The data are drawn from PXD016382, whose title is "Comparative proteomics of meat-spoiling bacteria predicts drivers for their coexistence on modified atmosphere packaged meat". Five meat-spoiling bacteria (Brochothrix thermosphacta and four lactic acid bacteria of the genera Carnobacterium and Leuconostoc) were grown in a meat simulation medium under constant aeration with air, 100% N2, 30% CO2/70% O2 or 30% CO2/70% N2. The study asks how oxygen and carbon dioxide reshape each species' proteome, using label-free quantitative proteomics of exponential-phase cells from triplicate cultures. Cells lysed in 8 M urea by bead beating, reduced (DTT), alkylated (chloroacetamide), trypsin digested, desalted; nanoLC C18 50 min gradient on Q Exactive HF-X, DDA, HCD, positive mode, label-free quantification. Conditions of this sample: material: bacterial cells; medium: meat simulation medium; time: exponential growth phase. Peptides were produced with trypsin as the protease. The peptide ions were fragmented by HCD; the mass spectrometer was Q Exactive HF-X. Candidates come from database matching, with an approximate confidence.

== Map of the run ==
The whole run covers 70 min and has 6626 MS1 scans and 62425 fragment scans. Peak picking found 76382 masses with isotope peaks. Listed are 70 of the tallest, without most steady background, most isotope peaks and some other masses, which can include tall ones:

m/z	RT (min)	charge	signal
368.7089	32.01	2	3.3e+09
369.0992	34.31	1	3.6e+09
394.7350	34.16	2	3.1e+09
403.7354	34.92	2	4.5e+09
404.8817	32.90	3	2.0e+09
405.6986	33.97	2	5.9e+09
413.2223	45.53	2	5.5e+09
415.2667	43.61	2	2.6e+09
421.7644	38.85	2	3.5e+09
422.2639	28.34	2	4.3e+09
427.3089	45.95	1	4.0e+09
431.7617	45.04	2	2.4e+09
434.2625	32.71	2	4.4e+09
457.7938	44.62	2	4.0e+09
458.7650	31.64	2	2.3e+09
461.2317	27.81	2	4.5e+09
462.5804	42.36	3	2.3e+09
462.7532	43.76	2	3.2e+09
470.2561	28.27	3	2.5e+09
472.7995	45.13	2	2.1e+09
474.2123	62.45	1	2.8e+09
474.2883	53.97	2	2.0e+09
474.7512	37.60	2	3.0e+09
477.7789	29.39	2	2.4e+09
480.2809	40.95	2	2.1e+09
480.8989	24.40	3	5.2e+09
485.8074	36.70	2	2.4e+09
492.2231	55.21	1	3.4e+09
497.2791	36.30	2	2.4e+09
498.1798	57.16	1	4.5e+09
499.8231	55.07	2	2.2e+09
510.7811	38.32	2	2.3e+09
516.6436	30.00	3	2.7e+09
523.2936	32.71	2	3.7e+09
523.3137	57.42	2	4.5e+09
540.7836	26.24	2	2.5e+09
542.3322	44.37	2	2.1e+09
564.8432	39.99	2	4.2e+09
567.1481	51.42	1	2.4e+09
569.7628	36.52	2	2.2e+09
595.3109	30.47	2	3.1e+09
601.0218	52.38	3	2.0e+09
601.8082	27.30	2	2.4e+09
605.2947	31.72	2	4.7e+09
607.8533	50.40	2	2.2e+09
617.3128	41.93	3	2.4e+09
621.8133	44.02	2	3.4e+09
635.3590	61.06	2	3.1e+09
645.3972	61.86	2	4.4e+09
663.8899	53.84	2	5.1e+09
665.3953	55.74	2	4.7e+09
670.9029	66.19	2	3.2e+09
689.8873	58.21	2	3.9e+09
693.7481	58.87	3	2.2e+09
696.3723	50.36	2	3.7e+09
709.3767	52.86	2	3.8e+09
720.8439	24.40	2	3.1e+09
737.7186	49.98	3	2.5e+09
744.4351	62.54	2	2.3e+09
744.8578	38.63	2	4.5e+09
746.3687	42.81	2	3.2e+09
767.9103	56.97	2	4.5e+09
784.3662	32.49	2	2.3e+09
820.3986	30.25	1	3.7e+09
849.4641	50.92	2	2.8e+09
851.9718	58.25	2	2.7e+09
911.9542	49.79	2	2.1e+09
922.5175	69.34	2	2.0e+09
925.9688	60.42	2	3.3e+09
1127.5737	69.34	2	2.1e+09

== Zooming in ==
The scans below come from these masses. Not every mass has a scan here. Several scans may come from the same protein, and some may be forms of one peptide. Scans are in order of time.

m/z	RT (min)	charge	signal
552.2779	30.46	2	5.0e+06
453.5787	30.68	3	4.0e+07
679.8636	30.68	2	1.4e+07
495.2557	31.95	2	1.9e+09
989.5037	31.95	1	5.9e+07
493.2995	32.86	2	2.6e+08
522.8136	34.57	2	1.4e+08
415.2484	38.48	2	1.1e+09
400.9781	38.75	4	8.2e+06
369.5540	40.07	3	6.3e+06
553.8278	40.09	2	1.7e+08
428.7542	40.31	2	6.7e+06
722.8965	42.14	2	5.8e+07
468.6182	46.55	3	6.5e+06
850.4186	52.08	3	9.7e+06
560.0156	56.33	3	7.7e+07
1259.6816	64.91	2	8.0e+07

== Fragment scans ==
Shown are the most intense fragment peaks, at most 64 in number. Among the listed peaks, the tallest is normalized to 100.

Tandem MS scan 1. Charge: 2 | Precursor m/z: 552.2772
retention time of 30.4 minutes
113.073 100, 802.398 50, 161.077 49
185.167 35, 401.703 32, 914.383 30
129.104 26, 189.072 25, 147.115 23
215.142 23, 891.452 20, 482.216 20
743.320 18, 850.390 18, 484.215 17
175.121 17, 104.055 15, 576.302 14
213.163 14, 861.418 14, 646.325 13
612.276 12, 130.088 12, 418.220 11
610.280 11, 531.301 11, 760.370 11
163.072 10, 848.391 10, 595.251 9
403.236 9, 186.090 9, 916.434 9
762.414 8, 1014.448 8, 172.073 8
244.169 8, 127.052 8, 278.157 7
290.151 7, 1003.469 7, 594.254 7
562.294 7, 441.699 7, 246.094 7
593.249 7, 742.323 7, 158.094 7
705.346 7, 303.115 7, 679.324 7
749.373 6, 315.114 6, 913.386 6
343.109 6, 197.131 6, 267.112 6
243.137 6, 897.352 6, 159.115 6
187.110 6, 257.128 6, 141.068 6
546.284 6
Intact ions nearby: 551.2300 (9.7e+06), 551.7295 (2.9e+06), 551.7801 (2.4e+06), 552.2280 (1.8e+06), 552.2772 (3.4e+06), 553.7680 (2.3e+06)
Peptide call: ELTNDQLDR (very likely)
Protein: Small ribosomal subunit protein uS13 (rpsM, A0AAW9K3X6)
Matched peaks: y1-NH3 = 158.094; y1 = 175.121; a2 = 215.142; b2 = 243.137; y2 = 290.151; y3 = 403.236; y4 = 531.301; y5 = 646.325; y6 = 760.370; y7 = 861.418

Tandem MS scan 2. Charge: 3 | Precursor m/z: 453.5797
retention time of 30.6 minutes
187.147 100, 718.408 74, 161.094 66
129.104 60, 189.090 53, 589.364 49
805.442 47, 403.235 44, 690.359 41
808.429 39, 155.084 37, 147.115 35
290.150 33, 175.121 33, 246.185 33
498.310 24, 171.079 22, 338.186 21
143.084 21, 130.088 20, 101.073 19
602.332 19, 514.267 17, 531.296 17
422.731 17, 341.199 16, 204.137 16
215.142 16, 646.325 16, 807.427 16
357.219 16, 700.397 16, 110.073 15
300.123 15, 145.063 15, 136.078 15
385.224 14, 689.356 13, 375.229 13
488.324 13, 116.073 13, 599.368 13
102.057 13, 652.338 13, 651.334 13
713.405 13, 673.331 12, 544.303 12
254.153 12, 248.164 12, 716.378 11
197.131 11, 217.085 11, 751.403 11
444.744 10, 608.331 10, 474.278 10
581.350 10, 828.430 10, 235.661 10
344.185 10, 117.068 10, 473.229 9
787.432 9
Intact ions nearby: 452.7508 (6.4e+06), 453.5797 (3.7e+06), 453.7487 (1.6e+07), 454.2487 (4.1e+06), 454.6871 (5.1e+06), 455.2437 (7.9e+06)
Compared with scan 1, this peptide measures about 255.18 Da heavier. Recurring here: that scan's y1, y2, y3, y4 and y5. Moved by the same mass: that scan's b2 to 498.310 (b4 here).
Peptide call: VRELTNDQLDR (near certain)
Protein: Small ribosomal subunit protein uS13 (rpsM, A0AAW9K3X6)
Matched peaks: immonium Q = 101.073; immonium E = 102.057; y1 = 175.121; y2 = 290.150; b3 = 385.224; y3 = 403.235; b4 = 498.310; y4-NH3 = 514.267; y4 = 531.296; b5-H2O = 581.350; y5 = 646.325; b6 = 713.405; b7 = 828.430

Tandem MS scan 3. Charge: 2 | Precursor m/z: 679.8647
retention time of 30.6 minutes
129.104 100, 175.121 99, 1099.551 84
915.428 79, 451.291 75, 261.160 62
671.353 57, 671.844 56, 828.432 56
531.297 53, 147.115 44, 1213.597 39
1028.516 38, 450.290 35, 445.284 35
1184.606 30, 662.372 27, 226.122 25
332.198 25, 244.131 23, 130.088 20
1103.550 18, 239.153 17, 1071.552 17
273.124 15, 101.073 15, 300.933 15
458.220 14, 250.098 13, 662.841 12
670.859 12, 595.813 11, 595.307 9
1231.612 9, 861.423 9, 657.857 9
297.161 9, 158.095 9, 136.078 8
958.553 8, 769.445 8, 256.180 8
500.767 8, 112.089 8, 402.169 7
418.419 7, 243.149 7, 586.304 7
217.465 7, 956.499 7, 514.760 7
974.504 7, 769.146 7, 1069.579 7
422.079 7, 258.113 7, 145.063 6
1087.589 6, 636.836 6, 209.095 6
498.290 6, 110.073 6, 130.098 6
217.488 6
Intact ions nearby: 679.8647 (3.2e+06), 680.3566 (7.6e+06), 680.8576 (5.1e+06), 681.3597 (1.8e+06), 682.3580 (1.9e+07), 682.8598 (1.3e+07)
The same neutral mass as scan 2, in a different charge state and at about the same time. The peaks in common include that scan's b7, y1 and y4.
Peptide call: VRELTNDQLDR (near certain)
Protein: Small ribosomal subunit protein uS13 (rpsM, A0AAW9K3X6)
Matched peaks: immonium Q = 101.073; immonium R-NH3 = 112.089; y1-NH3 = 158.095; y1 = 175.121; b2-NH3 = 239.153; b2 = 256.180; y2-NH3 = 273.124; y4 = 531.297; precursor-H2O^2 = 670.859; precursor-NH3^2 = 671.353; b7 = 828.432; y7 = 861.423; b8 = 956.499; y8 = 974.504; b9 = 1069.579; y9 = 1103.550; b10 = 1184.606
Further peaks fit a co-eluting peptide: SGQELREDLANK, charge 2, m/z 680.36; its peaks: b2 = 145.063; y1 = 147.115; y2 = 261.160; y3 = 332.198; b4 = 402.169; y4 = 445.284; b8 = 915.428; b9 = 1028.516; y9 = 1087.589; b10 = 1099.551; b11 = 1213.597

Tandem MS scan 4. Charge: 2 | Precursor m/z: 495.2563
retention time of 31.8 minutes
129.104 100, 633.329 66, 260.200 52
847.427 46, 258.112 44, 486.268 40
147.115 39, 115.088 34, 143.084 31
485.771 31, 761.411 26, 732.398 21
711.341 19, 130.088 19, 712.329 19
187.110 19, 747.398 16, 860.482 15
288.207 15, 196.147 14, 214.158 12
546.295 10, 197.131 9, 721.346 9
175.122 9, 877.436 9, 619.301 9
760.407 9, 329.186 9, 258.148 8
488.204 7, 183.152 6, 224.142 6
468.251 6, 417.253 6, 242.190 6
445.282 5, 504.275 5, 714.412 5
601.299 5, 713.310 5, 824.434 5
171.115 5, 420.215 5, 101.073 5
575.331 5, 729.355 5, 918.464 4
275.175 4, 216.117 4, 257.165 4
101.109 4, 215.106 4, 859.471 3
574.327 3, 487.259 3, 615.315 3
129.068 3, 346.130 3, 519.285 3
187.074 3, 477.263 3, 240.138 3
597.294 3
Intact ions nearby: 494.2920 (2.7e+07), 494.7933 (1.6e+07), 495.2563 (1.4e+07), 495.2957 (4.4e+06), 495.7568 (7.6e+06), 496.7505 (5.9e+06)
Peptide call: AADVSEEIR (near certain)
Protein: Small ribosomal subunit protein uS13 (rpsM, A0AAW9K3X6)
Matched peaks: a2 = 115.088; b2 = 143.084; y1 = 175.122; b3 = 258.112; y2 = 288.207; int. SEE = 346.130; y3 = 417.253; y4 = 546.295; y5-H2O = 615.315; y5 = 633.329; y6 = 732.398; y7 = 847.427; y8 = 918.464

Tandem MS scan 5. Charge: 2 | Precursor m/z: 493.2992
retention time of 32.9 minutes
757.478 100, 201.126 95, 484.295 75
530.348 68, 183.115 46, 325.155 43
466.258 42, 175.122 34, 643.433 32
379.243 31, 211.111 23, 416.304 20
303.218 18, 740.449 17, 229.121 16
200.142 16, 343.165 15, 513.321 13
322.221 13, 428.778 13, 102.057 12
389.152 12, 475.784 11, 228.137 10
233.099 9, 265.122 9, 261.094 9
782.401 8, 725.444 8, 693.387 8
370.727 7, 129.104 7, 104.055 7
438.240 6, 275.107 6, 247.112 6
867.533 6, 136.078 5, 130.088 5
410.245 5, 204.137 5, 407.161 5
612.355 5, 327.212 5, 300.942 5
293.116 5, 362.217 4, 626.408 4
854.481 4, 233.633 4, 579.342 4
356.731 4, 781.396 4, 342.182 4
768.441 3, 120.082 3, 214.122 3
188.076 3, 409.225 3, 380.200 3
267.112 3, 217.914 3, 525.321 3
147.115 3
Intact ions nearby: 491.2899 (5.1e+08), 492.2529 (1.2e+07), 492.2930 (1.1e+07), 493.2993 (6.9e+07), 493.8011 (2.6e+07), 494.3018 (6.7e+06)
Peptide call: EVNLNIKR (near certain)
Protein: Small ribosomal subunit protein uS13 (rpsM, A0AAW9K3X6)
Matched peaks: a1 = 102.057; y1 = 175.122; int. NL-CO = 200.142; a2 = 201.126; b2-H2O = 211.111; int. VN = 214.122; int. NL = 228.137; b2 = 229.121; y2 = 303.218; y5^2 = 322.221; b3-H2O = 325.155; int. NLN = 342.182; b3 = 343.165; y6-NH3^2 = 370.727; y6^2 = 379.243; y3 = 416.304; y7^2 = 428.778; b4-H2O = 438.240; precursor-H2O^2 = 484.295; y4-NH3 = 513.321; y4 = 530.348; y5-NH3 = 626.408; y5 = 643.433; y6-NH3 = 740.449; y6 = 757.478
Further peaks fit a co-eluting peptide: MELSHAIGK, charge 2, m/z 493.27; its peaks: y1 = 147.115; y2 = 204.137; b2 = 261.094; y5 = 525.321; y6 = 612.355; y7 = 725.444; b7 = 782.401; y8 = 854.481

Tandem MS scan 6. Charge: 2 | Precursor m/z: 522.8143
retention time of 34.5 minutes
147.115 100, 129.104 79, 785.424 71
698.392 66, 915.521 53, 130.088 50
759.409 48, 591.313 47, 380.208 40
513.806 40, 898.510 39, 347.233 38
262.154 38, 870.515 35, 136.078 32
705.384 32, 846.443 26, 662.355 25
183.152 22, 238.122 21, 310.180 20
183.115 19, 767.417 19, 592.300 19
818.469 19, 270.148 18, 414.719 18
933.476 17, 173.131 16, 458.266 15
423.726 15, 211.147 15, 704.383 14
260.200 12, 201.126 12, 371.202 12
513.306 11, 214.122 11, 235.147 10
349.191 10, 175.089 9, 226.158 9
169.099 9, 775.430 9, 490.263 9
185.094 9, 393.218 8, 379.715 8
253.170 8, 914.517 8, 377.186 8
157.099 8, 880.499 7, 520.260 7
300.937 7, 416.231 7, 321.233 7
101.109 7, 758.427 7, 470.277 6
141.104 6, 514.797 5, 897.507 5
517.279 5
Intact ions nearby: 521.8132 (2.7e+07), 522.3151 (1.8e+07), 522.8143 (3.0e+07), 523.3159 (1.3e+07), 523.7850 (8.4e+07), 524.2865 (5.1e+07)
Peptide call: IRAEIDSLK (toss-up); alternatively IRAEIDSIK (toss-up)
Protein: Small ribosomal subunit protein uS13 (rpsM, A0AAW9K3X6)
Matched peaks, assuming the first: immonium K = 101.109; y1-H2O = 129.104; y1-NH3 = 130.088; y1 = 147.115; b2-NH3 = 253.170; y2 = 260.200; y3 = 347.233; b7^2 = 393.218; b4 = 470.277; precursor-H2O^2 = 513.806; b6 = 698.392; b7-H2O = 767.417; y7 = 775.430; b7 = 785.424; a8 = 870.515; b8-H2O = 880.499; b8 = 898.510

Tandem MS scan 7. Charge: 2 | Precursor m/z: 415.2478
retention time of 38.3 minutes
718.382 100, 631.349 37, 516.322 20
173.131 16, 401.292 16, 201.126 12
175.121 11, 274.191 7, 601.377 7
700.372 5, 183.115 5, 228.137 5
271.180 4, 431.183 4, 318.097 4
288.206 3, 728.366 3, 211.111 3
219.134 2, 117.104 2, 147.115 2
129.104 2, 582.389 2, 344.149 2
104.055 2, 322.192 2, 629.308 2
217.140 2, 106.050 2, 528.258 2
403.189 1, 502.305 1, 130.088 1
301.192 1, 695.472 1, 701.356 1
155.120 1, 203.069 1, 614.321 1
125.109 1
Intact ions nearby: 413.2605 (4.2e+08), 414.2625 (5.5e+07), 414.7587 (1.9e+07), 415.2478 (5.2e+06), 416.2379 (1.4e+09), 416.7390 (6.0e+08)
Peptide call: no reliable match

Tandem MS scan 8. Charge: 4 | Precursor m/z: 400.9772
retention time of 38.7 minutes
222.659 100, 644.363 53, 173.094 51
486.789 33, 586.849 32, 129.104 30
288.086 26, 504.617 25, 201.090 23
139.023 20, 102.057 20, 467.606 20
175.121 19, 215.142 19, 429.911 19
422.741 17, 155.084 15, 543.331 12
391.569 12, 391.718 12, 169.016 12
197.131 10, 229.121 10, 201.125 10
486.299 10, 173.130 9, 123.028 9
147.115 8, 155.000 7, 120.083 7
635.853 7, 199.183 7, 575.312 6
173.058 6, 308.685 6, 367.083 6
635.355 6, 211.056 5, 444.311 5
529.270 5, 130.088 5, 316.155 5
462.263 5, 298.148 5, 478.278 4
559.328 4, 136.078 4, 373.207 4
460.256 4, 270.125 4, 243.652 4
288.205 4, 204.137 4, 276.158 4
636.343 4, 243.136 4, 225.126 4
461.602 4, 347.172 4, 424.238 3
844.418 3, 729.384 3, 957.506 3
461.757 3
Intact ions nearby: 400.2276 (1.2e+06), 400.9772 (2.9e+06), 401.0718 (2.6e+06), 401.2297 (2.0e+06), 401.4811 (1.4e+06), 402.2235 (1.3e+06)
Peptide call: AEIDSLKVEGDLRR (toss-up); alternatively AEIDSIKVEGDLRR (toss-up)
Protein: Small ribosomal subunit protein uS13 (rpsM, A0AAW9K3X6)
Matched peaks, assuming the first: immonium E = 102.057; int. GD = 173.058; a2 = 173.094; int. SL-CO = 173.130; y1 = 175.121; b2 = 201.090; int. SL = 201.125; int. EI-CO = 215.142; y3^2 = 222.659; int. EI-H2O = 225.126; int. ID = 229.121; int. EI = 243.136; y5^2 = 308.685; int. IDS = 316.155; y6^2 = 373.207; y10^3 = 391.569; y7^2 = 422.741; y11^3 = 429.911; y3 = 444.311; y12^3 = 467.606; y8-NH3^2 = 478.278; y8^2 = 486.789; y9^2 = 543.331; y10^2 = 586.849; y11-H2O^2 = 635.355; y11-NH3^2 = 635.853; y11^2 = 644.363

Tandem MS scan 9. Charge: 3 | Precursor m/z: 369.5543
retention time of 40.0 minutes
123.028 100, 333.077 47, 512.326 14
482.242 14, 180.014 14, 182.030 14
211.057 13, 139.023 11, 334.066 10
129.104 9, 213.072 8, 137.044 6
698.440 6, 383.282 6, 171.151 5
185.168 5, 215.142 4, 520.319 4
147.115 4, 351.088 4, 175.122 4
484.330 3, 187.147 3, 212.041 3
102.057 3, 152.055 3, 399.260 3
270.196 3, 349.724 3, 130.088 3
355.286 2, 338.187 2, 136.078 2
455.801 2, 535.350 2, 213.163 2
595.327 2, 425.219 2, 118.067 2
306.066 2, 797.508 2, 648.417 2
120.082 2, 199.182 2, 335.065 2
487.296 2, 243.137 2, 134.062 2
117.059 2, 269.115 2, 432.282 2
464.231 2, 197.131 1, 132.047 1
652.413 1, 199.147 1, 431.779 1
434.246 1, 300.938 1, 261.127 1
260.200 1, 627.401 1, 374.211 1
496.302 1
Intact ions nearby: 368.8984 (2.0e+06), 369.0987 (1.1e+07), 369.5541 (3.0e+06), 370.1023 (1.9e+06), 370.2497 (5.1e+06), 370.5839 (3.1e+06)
Peptide call: RLIEIGSYR (very likely)
Protein: Small ribosomal subunit protein uS13 (rpsM, A0AAW9K3X6)
Matched peaks: immonium E = 102.057; immonium Y = 136.078; y1 = 175.122; b2 = 270.196; y2 = 338.187; a3 = 355.286; b3 = 383.282; y3 = 425.219; y4-H2O = 464.231; y4 = 482.242; a4 = 484.330; b4 = 512.326; y5 = 595.327

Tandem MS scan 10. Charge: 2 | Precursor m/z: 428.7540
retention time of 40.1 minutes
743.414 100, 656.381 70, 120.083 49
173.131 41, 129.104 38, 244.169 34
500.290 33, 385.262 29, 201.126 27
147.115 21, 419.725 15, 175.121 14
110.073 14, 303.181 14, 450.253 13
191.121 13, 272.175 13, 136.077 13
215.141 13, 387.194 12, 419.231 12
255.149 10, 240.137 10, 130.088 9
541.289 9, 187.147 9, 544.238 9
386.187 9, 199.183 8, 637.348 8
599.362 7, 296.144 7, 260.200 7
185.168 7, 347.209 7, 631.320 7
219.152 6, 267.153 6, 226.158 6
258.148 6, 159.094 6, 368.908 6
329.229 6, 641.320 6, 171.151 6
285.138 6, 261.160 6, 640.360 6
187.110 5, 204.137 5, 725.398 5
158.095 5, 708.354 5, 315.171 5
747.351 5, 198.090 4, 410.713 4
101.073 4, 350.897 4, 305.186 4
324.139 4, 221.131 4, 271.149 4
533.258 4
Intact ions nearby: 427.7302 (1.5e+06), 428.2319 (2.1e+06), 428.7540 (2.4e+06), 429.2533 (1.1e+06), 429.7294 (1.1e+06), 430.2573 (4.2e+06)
Peptide call: ISGVDIPR (near certain)
Protein: Small ribosomal subunit protein uS13 (rpsM, A0AAW9K3X6)
Matched peaks: y1-NH3 = 158.095; a2 = 173.131; y1 = 175.121; b2 = 201.126; b3-H2O = 240.137; y2-NH3 = 255.149; b3 = 258.148; y2 = 272.175; y3 = 385.262; y4 = 500.290; y5 = 599.362; y6 = 656.381; y7-H2O = 725.398; y7 = 743.414

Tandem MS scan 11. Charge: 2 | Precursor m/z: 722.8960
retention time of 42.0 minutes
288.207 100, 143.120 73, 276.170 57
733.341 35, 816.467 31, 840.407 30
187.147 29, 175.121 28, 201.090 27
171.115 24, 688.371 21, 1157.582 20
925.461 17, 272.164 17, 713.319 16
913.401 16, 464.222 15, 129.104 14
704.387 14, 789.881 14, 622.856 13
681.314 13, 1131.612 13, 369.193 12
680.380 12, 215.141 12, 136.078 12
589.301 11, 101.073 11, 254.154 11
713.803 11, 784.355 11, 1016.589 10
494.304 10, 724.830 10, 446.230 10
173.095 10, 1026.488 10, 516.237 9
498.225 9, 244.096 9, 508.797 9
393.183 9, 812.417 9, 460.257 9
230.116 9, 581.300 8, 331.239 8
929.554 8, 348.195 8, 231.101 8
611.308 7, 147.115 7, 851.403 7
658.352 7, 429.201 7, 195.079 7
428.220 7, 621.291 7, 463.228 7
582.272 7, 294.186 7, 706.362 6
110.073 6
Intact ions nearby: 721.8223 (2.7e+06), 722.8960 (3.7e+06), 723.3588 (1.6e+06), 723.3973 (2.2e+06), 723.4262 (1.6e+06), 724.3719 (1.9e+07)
Peptide call: AEIDSLKVEGDLR (toss-up); alternatively AEIDSIKVEGDLR (toss-up)
Protein: Small ribosomal subunit protein uS13 (rpsM, A0AAW9K3X6)
Matched peaks, assuming the first: a2 = 173.095; y1 = 175.121; b2 = 201.090; y2 = 288.207; b4 = 429.201; y4 = 460.257; b5-H2O = 498.225; y9^2 = 508.797; b5 = 516.237; y5 = 589.301; b6-H2O = 611.308; y11^2 = 622.856; y6 = 688.371; y7 = 816.467; y8 = 929.554; y9 = 1016.589; y10 = 1131.612; b11 = 1157.582

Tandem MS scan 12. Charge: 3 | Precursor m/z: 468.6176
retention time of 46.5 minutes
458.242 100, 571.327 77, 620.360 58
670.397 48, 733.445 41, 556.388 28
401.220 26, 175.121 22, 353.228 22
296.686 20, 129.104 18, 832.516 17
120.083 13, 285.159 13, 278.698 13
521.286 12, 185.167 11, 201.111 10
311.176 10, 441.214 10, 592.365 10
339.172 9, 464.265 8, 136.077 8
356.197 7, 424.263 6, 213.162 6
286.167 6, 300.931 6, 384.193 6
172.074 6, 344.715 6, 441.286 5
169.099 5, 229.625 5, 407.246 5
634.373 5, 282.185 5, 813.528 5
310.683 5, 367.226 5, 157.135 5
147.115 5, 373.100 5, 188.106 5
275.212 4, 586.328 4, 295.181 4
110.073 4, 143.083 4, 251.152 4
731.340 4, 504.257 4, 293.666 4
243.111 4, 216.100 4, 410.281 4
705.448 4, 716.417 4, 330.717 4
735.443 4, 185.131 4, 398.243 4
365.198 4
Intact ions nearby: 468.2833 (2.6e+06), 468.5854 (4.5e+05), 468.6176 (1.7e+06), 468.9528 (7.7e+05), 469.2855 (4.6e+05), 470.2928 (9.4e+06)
Peptide call: unassigned

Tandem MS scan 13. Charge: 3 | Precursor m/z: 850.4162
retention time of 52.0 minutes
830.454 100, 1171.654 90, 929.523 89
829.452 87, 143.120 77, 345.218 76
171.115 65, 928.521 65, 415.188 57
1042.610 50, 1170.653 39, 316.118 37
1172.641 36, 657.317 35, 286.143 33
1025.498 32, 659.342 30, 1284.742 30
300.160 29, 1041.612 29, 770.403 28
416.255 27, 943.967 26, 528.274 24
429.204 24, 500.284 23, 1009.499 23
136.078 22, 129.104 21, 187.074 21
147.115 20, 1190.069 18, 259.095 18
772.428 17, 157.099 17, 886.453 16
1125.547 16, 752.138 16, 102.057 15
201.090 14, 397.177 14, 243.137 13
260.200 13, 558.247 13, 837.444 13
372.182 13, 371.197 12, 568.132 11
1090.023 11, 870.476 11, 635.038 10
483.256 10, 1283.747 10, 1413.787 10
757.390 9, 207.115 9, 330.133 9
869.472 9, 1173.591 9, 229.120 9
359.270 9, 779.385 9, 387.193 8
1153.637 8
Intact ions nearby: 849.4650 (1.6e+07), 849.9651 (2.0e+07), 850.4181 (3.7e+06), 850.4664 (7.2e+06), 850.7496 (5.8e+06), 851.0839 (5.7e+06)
Peptide call: unknown

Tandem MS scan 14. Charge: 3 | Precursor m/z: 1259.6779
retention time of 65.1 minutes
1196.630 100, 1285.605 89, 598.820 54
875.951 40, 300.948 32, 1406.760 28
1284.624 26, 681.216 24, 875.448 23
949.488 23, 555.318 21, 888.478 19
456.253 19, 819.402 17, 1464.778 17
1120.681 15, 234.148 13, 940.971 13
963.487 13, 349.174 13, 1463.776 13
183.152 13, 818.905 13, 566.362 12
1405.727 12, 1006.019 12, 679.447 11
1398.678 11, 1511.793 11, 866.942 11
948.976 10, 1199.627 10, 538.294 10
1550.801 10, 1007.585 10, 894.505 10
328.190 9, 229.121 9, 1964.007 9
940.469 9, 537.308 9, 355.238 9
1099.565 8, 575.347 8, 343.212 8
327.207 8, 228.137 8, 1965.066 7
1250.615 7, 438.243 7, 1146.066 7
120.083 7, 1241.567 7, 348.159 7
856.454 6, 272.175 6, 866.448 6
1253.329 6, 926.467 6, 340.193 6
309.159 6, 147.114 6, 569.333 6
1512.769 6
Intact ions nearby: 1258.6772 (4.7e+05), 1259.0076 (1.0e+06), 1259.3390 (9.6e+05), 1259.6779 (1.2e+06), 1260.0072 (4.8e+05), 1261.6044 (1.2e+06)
Peptide call: unknown

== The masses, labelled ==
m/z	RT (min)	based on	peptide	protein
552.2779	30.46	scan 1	ELTNDQLDR	rpsM
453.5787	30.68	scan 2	VRELTNDQLDR	rpsM
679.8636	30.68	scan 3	VRELTNDQLDR	rpsM
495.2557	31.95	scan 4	AADVSEEIR	rpsM
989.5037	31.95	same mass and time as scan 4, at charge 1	AADVSEEIR	rpsM
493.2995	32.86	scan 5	EVNLNIKR	rpsM
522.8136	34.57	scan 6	IRAEIDSLK (I or L uncertain)	rpsM
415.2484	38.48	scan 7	unlabelled	-
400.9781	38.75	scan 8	AEIDSLKVEGDLRR (I or L uncertain)	rpsM
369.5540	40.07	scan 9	RLIEIGSYR	rpsM
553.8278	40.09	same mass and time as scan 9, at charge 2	RLIEIGSYR	rpsM
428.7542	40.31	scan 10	ISGVDIPR	rpsM
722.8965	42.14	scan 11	AEIDSLKVEGDLR (I or L uncertain)	rpsM
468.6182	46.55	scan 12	unlabelled	-
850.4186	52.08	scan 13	unlabelled	-
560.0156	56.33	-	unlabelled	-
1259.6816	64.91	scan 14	unlabelled	-

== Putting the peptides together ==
- Scans 1, 2, 3, 4, 5, 6, 8, 9, 10 and 11: 9 peptides of Small ribosomal subunit protein uS13 (rpsM, A0AAW9K3X6). These scans cover residues 4-11 and 36-87 of its 121 residues.